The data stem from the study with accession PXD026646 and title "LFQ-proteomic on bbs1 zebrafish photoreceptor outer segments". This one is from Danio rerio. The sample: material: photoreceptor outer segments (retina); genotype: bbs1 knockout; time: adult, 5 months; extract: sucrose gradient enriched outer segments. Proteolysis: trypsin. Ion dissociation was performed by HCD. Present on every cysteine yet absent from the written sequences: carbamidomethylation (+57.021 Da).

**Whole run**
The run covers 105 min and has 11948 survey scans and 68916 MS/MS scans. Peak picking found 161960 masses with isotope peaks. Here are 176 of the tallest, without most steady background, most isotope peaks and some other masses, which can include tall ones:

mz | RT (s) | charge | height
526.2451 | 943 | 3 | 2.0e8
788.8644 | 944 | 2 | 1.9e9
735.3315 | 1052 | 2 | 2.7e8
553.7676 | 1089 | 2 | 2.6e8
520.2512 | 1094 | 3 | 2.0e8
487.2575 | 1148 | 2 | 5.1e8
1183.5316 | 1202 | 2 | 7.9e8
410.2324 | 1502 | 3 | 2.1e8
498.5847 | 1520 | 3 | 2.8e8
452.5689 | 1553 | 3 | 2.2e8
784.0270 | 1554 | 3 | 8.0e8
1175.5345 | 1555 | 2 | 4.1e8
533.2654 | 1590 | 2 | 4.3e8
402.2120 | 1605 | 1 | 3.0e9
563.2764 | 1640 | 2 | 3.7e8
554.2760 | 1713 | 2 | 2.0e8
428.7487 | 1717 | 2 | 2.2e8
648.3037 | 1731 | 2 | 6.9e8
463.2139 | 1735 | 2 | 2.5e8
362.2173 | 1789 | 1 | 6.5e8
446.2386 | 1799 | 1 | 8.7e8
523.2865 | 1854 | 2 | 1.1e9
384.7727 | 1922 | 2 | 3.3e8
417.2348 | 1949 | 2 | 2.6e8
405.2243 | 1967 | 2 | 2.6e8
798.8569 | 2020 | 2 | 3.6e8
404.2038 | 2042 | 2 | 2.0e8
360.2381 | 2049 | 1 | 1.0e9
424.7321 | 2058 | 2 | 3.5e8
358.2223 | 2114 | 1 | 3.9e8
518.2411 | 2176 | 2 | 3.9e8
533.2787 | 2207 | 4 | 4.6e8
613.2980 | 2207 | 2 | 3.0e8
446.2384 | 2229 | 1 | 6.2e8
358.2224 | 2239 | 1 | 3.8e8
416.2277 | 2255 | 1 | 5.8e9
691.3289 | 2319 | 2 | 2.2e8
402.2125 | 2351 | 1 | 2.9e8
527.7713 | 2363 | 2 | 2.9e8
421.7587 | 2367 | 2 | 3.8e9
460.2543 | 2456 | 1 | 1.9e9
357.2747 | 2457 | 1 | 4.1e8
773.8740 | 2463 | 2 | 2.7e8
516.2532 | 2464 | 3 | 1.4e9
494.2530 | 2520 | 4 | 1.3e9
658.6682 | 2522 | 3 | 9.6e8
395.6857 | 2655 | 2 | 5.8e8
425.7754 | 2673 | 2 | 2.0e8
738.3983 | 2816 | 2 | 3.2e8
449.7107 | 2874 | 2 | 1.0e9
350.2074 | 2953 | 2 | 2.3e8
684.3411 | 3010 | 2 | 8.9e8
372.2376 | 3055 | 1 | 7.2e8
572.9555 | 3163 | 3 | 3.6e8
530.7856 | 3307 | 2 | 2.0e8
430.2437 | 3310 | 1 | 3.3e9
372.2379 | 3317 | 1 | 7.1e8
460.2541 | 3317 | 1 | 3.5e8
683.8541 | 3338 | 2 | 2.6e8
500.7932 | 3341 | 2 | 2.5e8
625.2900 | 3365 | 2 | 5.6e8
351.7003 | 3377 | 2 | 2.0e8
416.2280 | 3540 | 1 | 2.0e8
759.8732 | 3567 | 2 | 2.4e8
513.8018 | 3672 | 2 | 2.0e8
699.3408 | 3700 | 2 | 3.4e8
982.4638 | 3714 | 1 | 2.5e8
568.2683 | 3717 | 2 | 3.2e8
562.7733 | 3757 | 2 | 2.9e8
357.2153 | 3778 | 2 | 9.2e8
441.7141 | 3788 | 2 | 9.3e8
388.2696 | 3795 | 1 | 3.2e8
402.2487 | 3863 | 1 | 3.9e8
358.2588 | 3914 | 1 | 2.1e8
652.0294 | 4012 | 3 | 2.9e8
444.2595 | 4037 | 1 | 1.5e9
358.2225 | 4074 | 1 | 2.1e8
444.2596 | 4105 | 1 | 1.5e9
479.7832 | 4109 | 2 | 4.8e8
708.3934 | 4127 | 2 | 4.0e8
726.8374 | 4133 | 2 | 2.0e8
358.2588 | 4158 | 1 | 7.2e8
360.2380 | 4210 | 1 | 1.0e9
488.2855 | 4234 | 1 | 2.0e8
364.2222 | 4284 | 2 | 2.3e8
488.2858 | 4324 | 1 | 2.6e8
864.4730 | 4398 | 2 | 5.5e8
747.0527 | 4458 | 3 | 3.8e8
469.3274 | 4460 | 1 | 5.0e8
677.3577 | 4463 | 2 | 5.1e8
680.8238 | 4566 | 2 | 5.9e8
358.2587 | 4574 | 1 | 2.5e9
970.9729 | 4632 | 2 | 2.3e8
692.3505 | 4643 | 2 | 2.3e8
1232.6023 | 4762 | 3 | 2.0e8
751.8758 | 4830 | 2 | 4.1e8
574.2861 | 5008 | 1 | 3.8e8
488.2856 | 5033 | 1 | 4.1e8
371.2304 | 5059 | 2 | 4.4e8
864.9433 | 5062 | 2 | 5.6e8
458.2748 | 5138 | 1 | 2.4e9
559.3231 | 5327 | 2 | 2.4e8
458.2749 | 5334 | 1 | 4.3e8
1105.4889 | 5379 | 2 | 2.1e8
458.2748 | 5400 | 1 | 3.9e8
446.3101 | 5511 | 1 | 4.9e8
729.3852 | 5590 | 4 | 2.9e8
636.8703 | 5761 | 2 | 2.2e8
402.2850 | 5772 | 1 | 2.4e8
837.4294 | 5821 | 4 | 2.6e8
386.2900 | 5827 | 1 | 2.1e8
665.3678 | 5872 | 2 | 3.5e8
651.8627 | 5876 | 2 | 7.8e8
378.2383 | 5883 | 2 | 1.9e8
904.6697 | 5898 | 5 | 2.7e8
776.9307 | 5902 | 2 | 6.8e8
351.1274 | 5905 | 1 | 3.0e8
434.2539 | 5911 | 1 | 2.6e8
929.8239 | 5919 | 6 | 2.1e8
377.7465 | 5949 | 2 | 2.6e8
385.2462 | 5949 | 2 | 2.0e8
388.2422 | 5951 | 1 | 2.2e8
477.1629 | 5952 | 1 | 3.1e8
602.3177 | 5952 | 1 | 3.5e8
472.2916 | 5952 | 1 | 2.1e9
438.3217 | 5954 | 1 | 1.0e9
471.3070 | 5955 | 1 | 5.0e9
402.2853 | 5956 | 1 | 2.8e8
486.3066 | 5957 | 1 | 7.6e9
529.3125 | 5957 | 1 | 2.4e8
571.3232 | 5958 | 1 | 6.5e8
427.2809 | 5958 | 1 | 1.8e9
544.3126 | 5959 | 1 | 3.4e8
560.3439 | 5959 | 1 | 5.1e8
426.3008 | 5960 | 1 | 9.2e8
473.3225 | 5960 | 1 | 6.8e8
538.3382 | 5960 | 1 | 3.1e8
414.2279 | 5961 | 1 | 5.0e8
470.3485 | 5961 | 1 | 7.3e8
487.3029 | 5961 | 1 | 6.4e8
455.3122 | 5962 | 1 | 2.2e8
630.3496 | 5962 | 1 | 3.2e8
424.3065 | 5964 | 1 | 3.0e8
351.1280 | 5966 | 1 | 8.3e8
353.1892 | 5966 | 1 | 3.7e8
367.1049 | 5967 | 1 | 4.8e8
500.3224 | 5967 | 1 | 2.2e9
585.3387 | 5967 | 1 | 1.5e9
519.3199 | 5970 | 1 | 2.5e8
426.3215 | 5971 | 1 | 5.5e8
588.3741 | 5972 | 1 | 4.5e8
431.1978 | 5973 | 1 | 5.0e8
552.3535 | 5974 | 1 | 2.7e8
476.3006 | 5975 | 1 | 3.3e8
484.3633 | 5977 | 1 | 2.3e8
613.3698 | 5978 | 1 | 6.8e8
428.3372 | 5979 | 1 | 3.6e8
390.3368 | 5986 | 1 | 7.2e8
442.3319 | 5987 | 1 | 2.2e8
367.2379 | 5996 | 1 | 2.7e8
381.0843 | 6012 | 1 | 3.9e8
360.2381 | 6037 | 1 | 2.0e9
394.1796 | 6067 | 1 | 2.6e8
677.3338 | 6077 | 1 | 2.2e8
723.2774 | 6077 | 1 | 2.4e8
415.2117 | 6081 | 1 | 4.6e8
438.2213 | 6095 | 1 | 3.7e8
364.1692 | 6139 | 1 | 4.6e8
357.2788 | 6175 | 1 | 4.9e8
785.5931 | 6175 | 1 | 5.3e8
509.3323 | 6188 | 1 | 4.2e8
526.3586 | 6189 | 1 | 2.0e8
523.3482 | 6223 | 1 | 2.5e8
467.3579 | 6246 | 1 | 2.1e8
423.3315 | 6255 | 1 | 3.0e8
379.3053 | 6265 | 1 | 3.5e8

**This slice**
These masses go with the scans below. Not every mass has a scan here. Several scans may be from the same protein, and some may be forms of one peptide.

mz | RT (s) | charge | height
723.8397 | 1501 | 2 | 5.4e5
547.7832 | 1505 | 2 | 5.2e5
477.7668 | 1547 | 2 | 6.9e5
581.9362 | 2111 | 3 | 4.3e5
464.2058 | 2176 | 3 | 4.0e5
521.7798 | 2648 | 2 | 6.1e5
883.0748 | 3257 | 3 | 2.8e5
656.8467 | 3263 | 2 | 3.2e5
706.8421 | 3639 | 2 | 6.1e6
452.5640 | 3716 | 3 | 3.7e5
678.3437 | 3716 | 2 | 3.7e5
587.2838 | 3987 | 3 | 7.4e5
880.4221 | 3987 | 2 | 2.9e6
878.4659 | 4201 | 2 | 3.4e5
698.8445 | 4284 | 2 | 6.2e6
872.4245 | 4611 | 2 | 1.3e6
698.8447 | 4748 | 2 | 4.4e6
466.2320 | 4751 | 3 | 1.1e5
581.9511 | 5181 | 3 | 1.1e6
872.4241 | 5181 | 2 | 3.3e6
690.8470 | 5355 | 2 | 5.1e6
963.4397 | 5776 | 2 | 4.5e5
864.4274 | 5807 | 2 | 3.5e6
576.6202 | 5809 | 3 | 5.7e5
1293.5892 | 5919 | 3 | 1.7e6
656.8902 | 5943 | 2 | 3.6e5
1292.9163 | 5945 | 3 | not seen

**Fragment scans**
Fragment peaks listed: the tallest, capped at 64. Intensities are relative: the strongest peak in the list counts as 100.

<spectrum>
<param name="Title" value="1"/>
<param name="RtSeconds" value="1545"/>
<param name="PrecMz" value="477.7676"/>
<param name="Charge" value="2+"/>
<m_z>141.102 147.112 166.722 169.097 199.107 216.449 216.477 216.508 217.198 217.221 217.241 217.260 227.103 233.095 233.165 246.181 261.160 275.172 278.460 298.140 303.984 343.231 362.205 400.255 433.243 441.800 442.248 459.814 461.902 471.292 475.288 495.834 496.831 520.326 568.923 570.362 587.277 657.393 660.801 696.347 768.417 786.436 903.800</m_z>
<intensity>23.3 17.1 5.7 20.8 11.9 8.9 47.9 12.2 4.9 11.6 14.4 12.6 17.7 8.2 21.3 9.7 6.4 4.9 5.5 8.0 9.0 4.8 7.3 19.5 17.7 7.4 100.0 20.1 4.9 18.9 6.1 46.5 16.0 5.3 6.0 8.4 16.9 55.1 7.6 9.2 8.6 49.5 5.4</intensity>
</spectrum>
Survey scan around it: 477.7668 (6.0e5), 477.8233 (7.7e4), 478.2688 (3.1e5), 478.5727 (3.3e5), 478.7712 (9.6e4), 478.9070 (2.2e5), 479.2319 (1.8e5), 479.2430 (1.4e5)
Fragment annotation:
ion	m/z
y1	147.112
y2	246.181
y3	343.231
y4	400.255
y5	471.292
y6	570.362
y7	657.393
y8	786.436
y9^2	442.248
b2	169.097
b3	298.140
y8-18	768.417
y9-18^2	433.243
a2	141.102
int PE-28	199.107
int PE	227.103
Best candidate: APESVAGPVK
How sure: 99%
Close rivals: none

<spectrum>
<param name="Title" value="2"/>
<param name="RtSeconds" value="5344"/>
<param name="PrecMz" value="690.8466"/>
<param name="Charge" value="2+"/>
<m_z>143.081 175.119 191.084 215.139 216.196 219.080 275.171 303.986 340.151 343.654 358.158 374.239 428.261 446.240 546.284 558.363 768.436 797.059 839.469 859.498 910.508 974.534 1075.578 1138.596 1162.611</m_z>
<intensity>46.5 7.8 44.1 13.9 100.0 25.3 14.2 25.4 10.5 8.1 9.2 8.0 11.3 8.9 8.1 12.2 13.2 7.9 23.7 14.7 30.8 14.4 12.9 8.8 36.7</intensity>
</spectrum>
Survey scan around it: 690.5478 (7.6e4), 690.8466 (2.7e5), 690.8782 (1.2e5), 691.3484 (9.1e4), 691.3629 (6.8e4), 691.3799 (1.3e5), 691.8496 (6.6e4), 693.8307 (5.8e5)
Fragment annotation:
ion	m/z
y3	275.171
y4	374.239
y6	558.363
y9	859.498
y10	974.534
y11	1075.578
y12	1162.611
b2	219.080
a2	191.084
Best candidate: SMSTDGLMALVGAK
How sure: 99%
Close rivals: none

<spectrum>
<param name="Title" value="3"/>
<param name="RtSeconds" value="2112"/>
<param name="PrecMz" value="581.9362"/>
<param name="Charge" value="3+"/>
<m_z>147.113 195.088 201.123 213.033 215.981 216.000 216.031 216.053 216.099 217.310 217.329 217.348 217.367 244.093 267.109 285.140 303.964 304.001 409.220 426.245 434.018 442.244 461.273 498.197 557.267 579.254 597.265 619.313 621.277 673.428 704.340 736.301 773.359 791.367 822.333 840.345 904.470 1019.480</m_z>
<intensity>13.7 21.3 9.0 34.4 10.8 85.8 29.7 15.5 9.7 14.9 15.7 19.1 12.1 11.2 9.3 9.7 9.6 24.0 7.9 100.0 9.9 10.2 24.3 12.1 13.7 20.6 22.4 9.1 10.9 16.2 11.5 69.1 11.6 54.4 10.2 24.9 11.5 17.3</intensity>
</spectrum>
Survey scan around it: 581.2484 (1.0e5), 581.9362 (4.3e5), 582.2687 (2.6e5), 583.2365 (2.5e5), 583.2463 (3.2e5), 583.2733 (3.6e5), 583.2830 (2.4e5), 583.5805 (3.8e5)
Fragment annotation:
ion	m/z
y1	147.113
y4	442.244
y5	557.267
y6	704.340
y7	791.367
y8	904.470
y9	1019.480
b2	195.088
b5	498.197
b6	597.265
b8	840.345
y7-18	773.359
b6-18	579.254
b8-18	822.333
Best candidate: GHTDSVQDISFDHTGK
How sure: 99%
Close rivals: none

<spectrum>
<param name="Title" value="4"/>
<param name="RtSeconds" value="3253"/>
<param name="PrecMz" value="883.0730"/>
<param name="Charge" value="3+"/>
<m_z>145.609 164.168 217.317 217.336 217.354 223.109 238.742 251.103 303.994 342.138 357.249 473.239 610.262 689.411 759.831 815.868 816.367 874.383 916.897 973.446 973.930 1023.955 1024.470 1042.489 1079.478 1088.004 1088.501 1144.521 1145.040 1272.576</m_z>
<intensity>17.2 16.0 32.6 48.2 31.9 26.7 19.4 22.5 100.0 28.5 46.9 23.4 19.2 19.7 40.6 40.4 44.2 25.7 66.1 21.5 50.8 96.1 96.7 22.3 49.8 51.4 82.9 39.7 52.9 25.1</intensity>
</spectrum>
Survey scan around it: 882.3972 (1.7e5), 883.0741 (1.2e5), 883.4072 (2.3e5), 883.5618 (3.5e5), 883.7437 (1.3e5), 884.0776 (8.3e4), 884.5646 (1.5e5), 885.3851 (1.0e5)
Fragment annotation:
ion	m/z
y14^2	815.868
y16^2	916.897
y17^2	973.446
y18^2	1023.955
y19^2	1088.004
y20^2	1144.521
b5	473.239
y19-17^2	1079.478
b4-18	342.138
y14^2+i	816.367
y19^2+i	1088.501
Best candidate: SGSQLQTLSDLPEREDGEGQESER
How sure: 90%
Close rivals: none

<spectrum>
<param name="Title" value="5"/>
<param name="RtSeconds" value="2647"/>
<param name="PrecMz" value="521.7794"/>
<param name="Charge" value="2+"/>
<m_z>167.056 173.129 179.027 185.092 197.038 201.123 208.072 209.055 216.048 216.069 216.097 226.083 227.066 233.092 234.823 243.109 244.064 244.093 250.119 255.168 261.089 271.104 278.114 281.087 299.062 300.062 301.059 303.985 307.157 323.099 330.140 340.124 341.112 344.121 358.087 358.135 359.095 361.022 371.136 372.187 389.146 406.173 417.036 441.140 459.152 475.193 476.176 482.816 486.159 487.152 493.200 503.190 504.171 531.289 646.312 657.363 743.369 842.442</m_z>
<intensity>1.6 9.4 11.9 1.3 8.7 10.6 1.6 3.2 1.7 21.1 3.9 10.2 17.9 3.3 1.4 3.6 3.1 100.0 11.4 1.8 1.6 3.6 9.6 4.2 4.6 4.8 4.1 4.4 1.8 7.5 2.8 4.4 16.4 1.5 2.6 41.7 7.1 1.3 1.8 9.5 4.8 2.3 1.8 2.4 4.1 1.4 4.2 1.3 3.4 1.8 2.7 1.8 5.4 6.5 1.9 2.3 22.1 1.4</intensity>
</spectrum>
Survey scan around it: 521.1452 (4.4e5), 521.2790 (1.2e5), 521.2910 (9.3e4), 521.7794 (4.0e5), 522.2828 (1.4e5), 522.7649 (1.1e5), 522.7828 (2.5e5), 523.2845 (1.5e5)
Fragment annotation:
ion	m/z
y5	531.289
y6	646.312
y7	743.369
y7^2	372.187
y8	842.442
b2	201.123
a2	173.129
Best candidate: SLVPDGVAER
How sure: 90%
Close rivals: none

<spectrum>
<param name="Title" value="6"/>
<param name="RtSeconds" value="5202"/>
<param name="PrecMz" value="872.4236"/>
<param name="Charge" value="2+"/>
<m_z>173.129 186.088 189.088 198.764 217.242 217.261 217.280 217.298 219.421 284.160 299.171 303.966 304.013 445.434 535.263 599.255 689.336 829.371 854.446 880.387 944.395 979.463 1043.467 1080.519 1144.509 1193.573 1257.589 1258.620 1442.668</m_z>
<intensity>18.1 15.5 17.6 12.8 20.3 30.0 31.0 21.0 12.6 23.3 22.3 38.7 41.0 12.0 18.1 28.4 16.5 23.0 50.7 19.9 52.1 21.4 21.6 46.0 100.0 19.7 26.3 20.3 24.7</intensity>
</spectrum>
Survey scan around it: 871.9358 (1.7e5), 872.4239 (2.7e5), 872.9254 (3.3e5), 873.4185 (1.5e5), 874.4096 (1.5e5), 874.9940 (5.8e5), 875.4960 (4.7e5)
Fragment annotation:
ion	m/z
y5	599.255
y7	829.371
y8	944.395
y9	1043.467
y10	1144.509
y11	1257.589
y13	1442.668
b2	189.088
y5-64	535.263
y9-64	979.463
y10-64	1080.519
b3-18	284.160
int IGQ	299.171
Best candidate: TSIGQITVDMVYGGM[Oxidation]R
How sure: 95%
Close rivals: none

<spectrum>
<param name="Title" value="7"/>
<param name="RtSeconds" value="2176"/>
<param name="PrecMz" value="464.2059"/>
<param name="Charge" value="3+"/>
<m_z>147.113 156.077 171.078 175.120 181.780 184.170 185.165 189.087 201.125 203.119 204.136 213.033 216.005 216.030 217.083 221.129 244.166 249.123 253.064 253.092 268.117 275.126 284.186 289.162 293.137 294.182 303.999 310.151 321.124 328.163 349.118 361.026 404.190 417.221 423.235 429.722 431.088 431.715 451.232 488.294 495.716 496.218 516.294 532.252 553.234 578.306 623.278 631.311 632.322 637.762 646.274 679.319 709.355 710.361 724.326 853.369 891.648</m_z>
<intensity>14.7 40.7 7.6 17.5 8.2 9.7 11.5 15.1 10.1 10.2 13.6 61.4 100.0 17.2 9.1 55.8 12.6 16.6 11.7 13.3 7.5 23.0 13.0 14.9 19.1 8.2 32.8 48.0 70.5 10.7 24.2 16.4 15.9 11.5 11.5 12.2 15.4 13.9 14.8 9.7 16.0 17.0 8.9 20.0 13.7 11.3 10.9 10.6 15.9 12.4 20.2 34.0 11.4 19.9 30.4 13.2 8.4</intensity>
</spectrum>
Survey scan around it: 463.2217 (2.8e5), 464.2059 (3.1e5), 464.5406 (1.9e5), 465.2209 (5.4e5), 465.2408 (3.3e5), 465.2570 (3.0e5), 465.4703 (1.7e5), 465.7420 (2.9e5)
Fragment annotation:
ion	m/z
y1	175.120
y3	451.232
y5	623.278
y6	724.326
y7	853.369
y8^2	495.716
y9^2	553.234
y10^2	646.274
y10-17^2	637.762
y8^2+i	496.218
Best candidate: VWDHETGDFER
How sure: 90%
Close rivals: none

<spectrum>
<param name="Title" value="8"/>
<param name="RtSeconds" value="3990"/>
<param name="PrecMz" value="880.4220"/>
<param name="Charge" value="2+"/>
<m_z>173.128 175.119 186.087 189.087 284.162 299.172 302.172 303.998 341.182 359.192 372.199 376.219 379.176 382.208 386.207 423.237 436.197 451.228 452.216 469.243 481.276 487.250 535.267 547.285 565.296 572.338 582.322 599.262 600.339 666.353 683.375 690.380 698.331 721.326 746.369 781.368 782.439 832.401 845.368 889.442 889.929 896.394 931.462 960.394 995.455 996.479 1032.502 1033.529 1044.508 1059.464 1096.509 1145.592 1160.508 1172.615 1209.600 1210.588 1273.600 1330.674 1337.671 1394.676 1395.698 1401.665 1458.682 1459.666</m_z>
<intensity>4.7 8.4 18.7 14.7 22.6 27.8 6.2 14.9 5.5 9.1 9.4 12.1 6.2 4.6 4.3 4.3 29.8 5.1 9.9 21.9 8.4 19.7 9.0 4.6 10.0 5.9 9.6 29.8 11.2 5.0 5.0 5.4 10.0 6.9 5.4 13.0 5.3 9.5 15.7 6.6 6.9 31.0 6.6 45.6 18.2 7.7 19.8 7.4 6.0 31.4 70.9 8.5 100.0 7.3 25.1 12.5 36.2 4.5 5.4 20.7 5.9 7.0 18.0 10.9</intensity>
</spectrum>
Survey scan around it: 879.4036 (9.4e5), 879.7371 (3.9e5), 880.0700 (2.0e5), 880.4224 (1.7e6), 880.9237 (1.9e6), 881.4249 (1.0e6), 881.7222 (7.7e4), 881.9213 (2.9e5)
Relative to scan 6, this peptide measures about 16.00 Da heavier. Recurring here: scan 6's b2 and y5. Shifted by that mass: that scan's y7 to 845.368, y8 to 960.394, y9 to 1059.464, y10 to 1160.508, y11 to 1273.600.
Fragment annotation:
ion	m/z
y1	175.119
y3	379.176
y4	436.197
y5	599.262
y6	698.331
y7	845.368
y8	960.394
y9	1059.464
y10	1160.508
y11	1273.600
y12	1401.665
y13	1458.682
b2	189.087
b3	302.172
b4	359.192
b5	487.250
b6	600.339
y4-64	372.199
y5-64	535.267
y7-64	781.368
y8-64	896.394
y10-64	1096.509
y11-64	1209.600
y13-64	1394.676
y13-17^2	721.326
b3-18	284.162
b4-18	341.182
b5-18	469.243
b6-18	582.322
b7-18	683.375
b8-18	782.439
b10-18	1044.508
a6	572.338
int GQ	186.087
int IGQ	299.172
int SIGQ	386.207
Best candidate: TSIGQITVDM[Oxidation]VYGGM[Oxidation]R
How sure: 99%
Close rivals: none

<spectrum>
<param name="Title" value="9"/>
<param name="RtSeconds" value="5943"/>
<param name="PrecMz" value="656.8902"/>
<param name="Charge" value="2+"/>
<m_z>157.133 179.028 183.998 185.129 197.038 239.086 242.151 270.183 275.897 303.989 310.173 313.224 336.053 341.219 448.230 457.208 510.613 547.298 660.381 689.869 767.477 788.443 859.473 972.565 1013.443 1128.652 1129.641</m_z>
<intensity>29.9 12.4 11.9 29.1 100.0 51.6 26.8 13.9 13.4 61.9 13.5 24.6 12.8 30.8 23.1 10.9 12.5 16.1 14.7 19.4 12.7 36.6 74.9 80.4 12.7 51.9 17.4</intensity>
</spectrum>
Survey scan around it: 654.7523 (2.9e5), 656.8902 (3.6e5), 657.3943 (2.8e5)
Fragment annotation:
ion	m/z
y3	448.230
y4	547.298
y5	660.381
y6	788.443
y7	859.473
y8	972.565
y10	1128.652
b2	185.129
b3	242.151
b4	341.219
a2	157.133
a4	313.224
int LGV	270.183
Best candidate: ALGVLAQLVWSR
How sure: 99%
Close rivals: none

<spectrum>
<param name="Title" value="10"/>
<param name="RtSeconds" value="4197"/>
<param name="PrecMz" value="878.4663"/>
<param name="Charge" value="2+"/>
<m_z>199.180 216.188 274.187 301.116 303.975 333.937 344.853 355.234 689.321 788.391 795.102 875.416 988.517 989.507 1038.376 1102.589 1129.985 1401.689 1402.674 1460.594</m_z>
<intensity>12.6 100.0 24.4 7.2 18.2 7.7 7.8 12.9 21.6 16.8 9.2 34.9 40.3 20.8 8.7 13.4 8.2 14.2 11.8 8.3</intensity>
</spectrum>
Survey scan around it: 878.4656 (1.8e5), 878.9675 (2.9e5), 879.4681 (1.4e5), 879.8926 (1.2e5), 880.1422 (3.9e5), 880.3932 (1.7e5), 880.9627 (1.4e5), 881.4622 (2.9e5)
Fragment annotation:
ion	m/z
y2	274.187
y6	689.321
y7	788.391
y8	875.416
y13	1401.689
b3	355.234
a2	199.180
int QGD	301.116
Best candidate: LLQGDQILSVNGEDVR
How sure: 90%
Close rivals: none

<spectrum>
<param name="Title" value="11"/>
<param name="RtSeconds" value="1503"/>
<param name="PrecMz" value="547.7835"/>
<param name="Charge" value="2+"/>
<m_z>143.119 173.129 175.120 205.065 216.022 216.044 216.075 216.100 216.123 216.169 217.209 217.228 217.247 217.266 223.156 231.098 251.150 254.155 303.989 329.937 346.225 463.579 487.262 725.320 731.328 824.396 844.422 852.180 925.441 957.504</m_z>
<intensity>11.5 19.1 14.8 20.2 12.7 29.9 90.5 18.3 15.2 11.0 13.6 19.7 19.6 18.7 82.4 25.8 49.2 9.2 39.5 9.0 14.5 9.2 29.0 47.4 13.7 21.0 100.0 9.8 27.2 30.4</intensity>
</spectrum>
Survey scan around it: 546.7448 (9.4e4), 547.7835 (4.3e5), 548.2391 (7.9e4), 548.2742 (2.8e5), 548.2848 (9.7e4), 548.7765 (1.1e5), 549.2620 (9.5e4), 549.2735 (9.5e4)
Fragment annotation:
ion	m/z
y1	175.120
y5	487.262
y7	731.328
y8	844.422
y9	957.504
b2	251.150
b3-18	346.225
a2	223.156
Best candidate: HILEDSPAGR
How sure: 99%
Close rivals: none

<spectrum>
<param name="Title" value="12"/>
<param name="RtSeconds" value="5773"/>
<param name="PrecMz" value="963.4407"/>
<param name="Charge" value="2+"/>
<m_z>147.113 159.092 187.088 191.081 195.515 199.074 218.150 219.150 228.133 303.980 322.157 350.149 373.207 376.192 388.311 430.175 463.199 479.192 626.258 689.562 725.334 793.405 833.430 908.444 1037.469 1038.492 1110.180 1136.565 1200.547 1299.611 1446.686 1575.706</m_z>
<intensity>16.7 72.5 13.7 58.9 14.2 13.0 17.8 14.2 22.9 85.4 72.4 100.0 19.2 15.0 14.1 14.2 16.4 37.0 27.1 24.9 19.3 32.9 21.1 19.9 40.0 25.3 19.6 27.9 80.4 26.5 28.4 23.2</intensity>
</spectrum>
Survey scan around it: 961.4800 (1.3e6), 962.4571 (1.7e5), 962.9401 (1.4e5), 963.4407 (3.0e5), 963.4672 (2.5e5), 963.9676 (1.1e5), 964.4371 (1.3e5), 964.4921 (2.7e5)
Fragment annotation:
ion	m/z
y1	147.113
y2	218.150
y7	793.405
y8	908.444
y9	1037.469
y10	1200.547
y11	1299.611
y12	1446.686
y13	1575.706
b2	350.149
b3	479.192
b4	626.258
b5	725.334
a2	322.157
int WEF	463.199
Imm-W	159.092
Best candidate: YWEFVYEDSM[Oxidation]DLIAK selected as M+1
How sure: 99%
Close rivals: none

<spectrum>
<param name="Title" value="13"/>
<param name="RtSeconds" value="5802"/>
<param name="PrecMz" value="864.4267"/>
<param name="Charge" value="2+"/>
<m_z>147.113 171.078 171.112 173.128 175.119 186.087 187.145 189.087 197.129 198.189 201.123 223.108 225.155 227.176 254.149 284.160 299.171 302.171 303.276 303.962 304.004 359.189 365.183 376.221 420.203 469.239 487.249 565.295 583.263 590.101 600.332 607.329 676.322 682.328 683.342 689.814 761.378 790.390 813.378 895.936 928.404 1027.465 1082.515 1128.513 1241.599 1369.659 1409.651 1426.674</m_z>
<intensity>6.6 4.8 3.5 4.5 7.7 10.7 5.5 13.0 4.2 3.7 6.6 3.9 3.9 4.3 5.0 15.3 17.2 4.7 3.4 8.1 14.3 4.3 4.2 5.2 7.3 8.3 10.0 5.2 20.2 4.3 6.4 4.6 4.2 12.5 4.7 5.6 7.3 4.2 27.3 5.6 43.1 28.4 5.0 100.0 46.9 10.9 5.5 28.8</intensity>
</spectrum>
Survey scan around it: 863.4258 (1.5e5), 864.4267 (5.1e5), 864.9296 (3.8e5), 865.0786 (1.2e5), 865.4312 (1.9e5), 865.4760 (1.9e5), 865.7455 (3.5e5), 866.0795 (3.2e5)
Against scan 6, this peptide measures about 15.99 Da lighter. Recurring here: that scan's b2. Moved by the same mass: that scan's y5 to 583.263, y7 to 813.378, y8 to 928.404, y9 to 1027.465, y10 to 1128.513.
Fragment annotation:
ion	m/z
y1	175.119
y4	420.203
y5	583.263
y6	682.328
y7	813.378
y8	928.404
y9	1027.465
y10	1128.513
y11	1241.599
y12	1369.659
y13	1426.674
b2	189.087
b3	302.171
b4	359.189
b5	487.249
b6	600.332
y12-18^2	676.322
y13-17	1409.651
y14-18^2	761.378
b2-18	171.078
b3-18	284.160
b5-18	469.239
int IG	171.112
int SI-28	173.128
int GQ	186.087
int SI	201.123
int IGQ	299.171
Best candidate: TSIGQITVDMVYGGMR
How sure: 99%
Close rivals: none

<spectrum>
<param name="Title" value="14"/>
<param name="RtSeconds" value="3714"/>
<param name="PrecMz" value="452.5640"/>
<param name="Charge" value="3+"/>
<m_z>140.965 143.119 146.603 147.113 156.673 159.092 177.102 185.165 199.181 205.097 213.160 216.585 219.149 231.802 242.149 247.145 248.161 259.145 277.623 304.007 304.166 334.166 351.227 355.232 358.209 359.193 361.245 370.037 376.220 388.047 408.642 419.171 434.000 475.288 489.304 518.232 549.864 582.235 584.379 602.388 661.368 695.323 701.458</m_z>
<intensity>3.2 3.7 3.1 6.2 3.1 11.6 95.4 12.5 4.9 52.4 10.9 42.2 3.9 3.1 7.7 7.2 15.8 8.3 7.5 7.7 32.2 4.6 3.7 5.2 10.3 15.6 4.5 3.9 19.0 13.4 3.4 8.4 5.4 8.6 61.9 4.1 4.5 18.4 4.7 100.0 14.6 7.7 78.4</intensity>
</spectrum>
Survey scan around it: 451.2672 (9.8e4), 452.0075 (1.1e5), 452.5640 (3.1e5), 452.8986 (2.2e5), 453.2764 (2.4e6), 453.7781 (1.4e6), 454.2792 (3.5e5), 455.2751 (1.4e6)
Fragment annotation:
ion	m/z
y1	147.113
y3	361.245
y4	475.288
y5	661.368
b3	419.171
b4	582.235
b5	695.323
Imm-W	159.092
Best candidate: M[Oxidation]RDYIWNTLK
How sure: 90%
Close rivals: none
Probably co-isolated: GFVLIQTK [z=2] - b2 205.097, y2 248.161, b3 304.166, y3 376.220, y4 489.304, y5 602.388, y6 701.458

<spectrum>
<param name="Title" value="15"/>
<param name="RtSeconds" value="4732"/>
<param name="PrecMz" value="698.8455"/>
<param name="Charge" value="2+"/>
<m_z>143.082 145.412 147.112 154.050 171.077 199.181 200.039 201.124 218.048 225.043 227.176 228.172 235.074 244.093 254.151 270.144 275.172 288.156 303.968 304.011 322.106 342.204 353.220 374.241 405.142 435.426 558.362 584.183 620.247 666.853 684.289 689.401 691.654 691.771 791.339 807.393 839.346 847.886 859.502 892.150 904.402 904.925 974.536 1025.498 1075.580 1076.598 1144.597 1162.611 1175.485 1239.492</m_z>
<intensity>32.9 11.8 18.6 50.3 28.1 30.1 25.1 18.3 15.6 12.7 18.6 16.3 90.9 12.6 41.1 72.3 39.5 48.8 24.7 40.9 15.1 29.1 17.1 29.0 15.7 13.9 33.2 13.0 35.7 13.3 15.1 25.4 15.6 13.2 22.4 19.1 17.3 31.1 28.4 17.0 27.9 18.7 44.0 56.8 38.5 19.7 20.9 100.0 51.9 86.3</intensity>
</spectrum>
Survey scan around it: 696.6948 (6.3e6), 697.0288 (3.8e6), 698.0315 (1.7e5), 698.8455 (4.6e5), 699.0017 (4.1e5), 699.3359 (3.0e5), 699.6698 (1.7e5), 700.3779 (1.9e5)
Against scan 2, this peptide measures about 16.00 Da heavier. Shared peaks include that scan's y3, y4, y6, y9, y10, y11 and y12. Shifted by that mass: scan 2's b2 to 235.074.
Fragment annotation:
ion	m/z
y1	147.112
y3	275.172
y4	374.241
y6	558.362
y7	689.401
y9	859.502
y10	974.536
y11	1075.580
y12	1162.611
b2	235.074
b3	322.106
y2-17	201.124
y12-18	1144.597
b2-64	171.077
b4-18	405.142
Best candidate: SM[Oxidation]STDGLMALVGAK
How sure: 99%
Close rivals: none

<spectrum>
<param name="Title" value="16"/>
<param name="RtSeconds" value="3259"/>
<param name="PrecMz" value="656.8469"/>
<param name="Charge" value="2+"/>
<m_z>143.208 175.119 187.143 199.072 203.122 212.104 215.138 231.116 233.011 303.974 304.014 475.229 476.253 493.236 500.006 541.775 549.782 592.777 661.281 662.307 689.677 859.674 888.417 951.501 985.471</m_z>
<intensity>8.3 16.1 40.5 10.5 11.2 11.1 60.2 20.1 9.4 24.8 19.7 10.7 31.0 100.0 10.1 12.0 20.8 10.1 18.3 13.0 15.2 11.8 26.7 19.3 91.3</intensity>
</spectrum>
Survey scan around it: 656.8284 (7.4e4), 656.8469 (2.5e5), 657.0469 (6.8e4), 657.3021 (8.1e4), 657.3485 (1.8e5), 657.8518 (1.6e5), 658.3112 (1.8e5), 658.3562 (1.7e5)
Fragment annotation:
ion	m/z
y1	175.119
y4	475.229
y6	661.281
y9	888.417
y10	985.471
y10^2	493.236
y11^2	549.782
b2	215.138
a2	187.143
int PGG	212.104
Best candidate: TILPGGIADQDGR
How sure: 99%
Close rivals: none

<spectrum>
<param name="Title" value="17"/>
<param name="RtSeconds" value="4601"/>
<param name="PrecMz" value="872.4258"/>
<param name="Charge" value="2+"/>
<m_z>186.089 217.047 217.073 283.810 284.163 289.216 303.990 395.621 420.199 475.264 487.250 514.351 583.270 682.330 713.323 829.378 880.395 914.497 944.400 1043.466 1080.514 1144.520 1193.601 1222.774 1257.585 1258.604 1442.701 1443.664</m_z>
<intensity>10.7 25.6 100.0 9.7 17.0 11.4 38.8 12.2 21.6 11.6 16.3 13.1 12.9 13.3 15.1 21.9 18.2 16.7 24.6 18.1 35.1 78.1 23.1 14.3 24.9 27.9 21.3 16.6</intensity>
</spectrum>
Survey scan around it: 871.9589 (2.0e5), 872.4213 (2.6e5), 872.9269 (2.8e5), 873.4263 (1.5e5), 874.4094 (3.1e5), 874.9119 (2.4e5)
Same precursor as scan 6, but 10 min earlier. A modification may sit on another residue here, which would move the fragments between the two sites. The peaks in common include that scan's y7, y8, y9, y10 and y11.
Fragment annotation:
ion	m/z
y4	420.199
y5	583.270
y6	682.330
y7	829.378
y8	944.400
y9	1043.466
y10	1144.520
y11	1257.585
y13	1442.701
b5	487.250
y8-64	880.395
y10-64	1080.514
y11-64	1193.601
y13-17^2	713.323
b3-18	284.163
int GQ	186.089
Best candidate: TSIGQITVDM[Oxidation]VYGGMR
How sure: 99%
Close rivals: none

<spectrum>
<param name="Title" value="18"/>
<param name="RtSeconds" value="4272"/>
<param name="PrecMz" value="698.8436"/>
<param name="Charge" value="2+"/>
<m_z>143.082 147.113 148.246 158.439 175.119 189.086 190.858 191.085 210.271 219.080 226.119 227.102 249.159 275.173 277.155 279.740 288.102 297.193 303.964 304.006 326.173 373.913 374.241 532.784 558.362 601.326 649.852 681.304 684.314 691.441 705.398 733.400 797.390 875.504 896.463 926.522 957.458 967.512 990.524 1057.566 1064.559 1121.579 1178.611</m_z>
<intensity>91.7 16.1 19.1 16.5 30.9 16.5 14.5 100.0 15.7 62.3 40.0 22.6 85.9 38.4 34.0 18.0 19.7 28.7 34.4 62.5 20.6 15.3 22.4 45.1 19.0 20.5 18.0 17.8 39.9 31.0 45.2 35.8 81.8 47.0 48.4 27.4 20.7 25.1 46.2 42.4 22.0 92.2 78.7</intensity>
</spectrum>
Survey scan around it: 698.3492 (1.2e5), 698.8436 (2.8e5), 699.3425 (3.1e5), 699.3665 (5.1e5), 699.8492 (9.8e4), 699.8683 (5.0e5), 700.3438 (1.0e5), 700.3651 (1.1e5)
Same precursor as scan 15, but 8 min earlier. A modification may sit on another residue here, which would move the fragments between the two sites. Shared peaks include that scan's y1, y3, y4 and y6.
Fragment annotation:
ion	m/z
y1	147.113
y3	275.173
y4	374.241
y6	558.362
y7	705.398
y9	875.504
y10	990.524
y12	1178.611
b2	219.080
b3-18	288.102
a2	191.085
Best candidate: SMSTDGLM[Oxidation]ALVGAK
How sure: 99%
Close rivals: none
Probably co-isolated: YLGPAVLM[Oxidation]QAYR [z=2] - y1 175.119, b2 277.155, y5 684.314, y7 896.463, y9 1064.559, y10 1121.579

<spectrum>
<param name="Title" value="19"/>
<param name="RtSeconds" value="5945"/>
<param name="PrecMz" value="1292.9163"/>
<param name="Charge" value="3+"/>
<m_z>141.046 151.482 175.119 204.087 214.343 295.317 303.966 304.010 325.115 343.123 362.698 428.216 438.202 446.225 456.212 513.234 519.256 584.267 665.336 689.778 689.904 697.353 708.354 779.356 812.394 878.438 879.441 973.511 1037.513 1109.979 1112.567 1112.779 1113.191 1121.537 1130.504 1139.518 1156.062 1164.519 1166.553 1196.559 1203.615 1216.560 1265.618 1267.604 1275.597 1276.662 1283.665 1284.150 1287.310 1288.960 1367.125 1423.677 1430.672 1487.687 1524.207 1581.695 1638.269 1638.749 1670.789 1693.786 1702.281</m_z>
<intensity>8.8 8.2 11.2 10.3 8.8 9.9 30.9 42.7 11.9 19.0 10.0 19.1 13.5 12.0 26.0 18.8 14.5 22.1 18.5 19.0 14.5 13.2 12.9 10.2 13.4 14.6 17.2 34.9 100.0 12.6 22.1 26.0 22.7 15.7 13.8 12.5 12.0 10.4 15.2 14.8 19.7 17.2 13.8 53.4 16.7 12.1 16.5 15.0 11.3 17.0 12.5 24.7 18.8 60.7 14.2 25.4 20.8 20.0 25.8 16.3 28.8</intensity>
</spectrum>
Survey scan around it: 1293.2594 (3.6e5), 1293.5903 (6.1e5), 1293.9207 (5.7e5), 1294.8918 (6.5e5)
Fragment annotation:
ion	m/z
y1	175.119
y5	665.336
y6	812.394
y8	1037.513
y8^2	519.256
y9	1166.553
y10	1267.604
y11	1430.672
y12	1487.687
y20^2	1216.560
y22^2	1367.125
y23^2	1423.677
y25^2	1524.207
y26^2	1581.695
y27^2	1638.269
y29^2	1702.281
y8-64	973.511
y19-17^2	1164.519
y29-17^2	1693.786
b4-18	343.123
b5-18	456.212
b6-18	513.234
b7-18	584.267
b8-18	697.353
b21-17^2	1130.504
Best candidate: EGSSIGAIDSNLDWSHNFTNMLGYTEPQFTELM[Oxidation]R
How sure: 90%
Close rivals: none

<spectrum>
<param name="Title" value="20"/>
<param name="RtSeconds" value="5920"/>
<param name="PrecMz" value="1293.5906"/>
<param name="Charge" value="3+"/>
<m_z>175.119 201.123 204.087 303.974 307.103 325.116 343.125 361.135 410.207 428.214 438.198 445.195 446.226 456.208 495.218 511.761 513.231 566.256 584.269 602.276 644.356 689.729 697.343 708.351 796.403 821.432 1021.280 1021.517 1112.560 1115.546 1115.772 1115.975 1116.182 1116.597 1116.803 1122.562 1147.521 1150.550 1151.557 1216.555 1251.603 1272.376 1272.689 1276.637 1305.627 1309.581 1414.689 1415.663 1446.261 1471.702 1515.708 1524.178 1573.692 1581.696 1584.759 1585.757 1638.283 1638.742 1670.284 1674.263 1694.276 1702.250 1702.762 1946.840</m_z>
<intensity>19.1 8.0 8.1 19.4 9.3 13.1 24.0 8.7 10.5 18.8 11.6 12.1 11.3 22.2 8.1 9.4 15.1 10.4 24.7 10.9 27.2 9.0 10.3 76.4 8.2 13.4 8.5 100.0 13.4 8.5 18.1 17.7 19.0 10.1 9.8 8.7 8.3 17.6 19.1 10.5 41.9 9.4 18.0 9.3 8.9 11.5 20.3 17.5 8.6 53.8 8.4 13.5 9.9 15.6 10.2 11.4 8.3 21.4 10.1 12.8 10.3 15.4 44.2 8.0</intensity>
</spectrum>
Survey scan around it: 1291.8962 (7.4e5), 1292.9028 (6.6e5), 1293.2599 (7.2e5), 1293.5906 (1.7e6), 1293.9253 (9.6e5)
Fragment annotation:
ion	m/z
y1	175.119
y6	796.403
y8	1021.517
y9	1150.550
y10	1251.603
y11	1414.689
y12	1471.702
y13	1584.759
y20^2	1216.555
y21^2	1309.581
y25^2	1524.178
y26^2	1581.696
y29^2	1702.250
b4	361.135
b7	602.276
b4-18	343.125
b5-18	456.208
b6-18	513.231
b7-18	584.269
b8-18	697.343
int SI	201.123
y9+i	1151.557
y13+i	1585.757
y29^2+i	1702.762
Best candidate: EGSSIGAIDSNLDWSHNFTNM[Oxidation]LGYTEPQFTELMR selected as M+2
How sure: 90%
Close rivals: none

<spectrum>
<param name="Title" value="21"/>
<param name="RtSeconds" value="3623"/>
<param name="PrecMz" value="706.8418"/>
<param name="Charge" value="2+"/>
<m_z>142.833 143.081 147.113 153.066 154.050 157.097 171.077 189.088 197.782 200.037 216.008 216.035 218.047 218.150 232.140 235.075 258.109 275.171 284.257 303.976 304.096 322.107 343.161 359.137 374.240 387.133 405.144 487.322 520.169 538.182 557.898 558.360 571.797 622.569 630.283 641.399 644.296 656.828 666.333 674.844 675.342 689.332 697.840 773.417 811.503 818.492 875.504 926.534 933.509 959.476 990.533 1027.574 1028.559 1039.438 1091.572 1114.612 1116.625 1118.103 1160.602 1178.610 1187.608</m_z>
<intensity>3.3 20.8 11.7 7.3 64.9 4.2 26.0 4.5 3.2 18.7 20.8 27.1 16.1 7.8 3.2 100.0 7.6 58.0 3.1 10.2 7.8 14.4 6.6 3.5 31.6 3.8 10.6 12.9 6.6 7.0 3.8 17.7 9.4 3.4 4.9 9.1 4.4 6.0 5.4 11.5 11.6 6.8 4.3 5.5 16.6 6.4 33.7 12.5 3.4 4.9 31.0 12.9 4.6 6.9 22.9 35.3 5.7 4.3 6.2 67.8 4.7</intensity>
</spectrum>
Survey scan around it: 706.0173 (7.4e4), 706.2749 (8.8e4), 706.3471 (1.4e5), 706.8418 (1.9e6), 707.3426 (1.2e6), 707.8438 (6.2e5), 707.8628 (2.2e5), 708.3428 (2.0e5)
Relative to scan 15, this peptide measures about 15.99 Da heavier. Shared peaks include scan 15's b2, b3, y1, y3, y4 and y6. Shifted by that mass: that scan's y9 to 875.504, y10 to 990.533, y11 to 1091.572, y12 to 1178.610.
Fragment annotation:
ion	m/z
y1	147.113
y2	218.150
y3	275.171
y4	374.240
y5	487.322
y6	558.360
y9	875.504
y10	990.533
y11	1091.572
y12	1178.610
b2	235.075
b3	322.107
b5	538.182
b10	1039.438
y7-64	641.399
y9-64	811.503
y10-64	926.534
y11-64	1027.574
y12-64	1114.612
y12-18	1160.602
b2-64	171.077
b3-64	258.109
b3-18	304.096
b4-18	405.144
b5-18	520.169
precursor-64^2	674.844
precursor-18^2	697.840
int VG	157.097
int ST	189.088
precursor-64^2+i	675.342
Best candidate: SM[Oxidation]STDGLM[Oxidation]ALVGAK
How sure: 99%
Close rivals: none

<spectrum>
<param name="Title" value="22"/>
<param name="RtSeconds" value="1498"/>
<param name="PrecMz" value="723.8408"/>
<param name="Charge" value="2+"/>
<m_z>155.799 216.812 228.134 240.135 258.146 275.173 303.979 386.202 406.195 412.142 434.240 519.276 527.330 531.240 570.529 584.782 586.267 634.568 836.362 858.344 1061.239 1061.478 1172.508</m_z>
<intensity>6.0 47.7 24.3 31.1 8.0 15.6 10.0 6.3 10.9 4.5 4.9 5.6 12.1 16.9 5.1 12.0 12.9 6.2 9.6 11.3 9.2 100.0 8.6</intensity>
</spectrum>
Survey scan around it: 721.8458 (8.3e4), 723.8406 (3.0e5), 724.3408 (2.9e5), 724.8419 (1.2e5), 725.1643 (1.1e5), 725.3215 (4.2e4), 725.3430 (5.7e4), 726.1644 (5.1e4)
Fragment annotation:
ion	m/z
y4	406.195
y5	519.276
y8	836.362
y10	1061.478
y10^2	531.240
b3	258.146
b4	386.202
y11-17	1172.508
y11-18^2	586.267
b3-18	240.135
int VQ	228.134
Best candidate: ASVQPQSDDISDGK
How sure: 90%
Close rivals: none

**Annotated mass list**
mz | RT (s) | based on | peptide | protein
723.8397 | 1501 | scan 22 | ASVQPQSDDISDGK | mpdz
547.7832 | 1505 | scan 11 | HILEDSPAGR | mpdz
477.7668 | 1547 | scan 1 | APESVAGPVK | mpdz
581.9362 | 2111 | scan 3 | GHTDSVQDISFDHTGK | pafah1b1a
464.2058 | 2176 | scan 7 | VWDHETGDFER | pafah1b1a
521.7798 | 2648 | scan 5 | SLVPDGVAER | mpdz
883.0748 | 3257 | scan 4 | SGSQLQTLSDLPEREDGEGQESER | mpdz
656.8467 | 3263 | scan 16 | TILPGGIADQDGR | mpdz
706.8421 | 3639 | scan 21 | SM[Oxidation]STDGLM[Oxidation]ALVGAK | cs
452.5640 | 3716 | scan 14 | M[Oxidation]RDYIWNTLK | cs
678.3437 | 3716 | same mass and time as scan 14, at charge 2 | M[Oxidation]RDYIWNTLK | cs
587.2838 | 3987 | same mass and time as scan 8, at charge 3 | TSIGQITVDM[Oxidation]VYGGM[Oxidation]R | cs
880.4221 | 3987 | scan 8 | TSIGQITVDM[Oxidation]VYGGM[Oxidation]R | cs
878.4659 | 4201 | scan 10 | LLQGDQILSVNGEDVR | mpdz
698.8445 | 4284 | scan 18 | SMSTDGLM[Oxidation]ALVGAK | cs
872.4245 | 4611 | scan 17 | TSIGQITVDM[Oxidation]VYGGMR | cs
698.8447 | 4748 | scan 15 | SM[Oxidation]STDGLMALVGAK | cs
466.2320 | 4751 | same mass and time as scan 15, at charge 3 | SM[Oxidation]STDGLMALVGAK | cs
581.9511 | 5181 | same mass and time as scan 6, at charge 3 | TSIGQITVDMVYGGM[Oxidation]R | cs
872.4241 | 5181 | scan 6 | TSIGQITVDMVYGGM[Oxidation]R | cs
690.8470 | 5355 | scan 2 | SMSTDGLMALVGAK | cs
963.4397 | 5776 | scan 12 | YWEFVYEDSM[Oxidation]DLIAK selected as M+1 | cs
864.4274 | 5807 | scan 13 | TSIGQITVDMVYGGMR | cs
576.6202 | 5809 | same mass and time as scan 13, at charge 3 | TSIGQITVDMVYGGMR | cs
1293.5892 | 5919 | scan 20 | EGSSIGAIDSNLDWSHNFTNM[Oxidation]LGYTEPQFTELMR selected as M+2 | cs
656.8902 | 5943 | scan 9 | ALGVLAQLVWSR | cs
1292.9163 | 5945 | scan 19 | EGSSIGAIDSNLDWSHNFTNMLGYTEPQFTELM[Oxidation]R | cs

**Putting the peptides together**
- Scans 1, 4, 5, 10, 11, 16 and 22: 7 peptides of Multiple PDZ domain protein isoform X1 (mpdz, A0AC58G1X8). These scans cover residues 251-263, 477-486, 687-696, 963-1000, 1048-1057 and 1610-1625 of its 1901 residues.
- Scans 2, 6, 8, 9, 12, 13, 14, 15, 17, 18, 19, 20 and 21: 6 peptides of Citrate synthase, mitochondrial (cs, Q7ZVY5). These scans cover residues 60-75, 196-210, 225-258, 330-339, 431-442 and 453-466 of its 468 residues.
- Scans 3 and 7: 2 peptides of Lissencephaly-1 homolog A (pafah1b1a, Q7T394). These scans cover residues 134-144 and 148-163 of its 410 residues.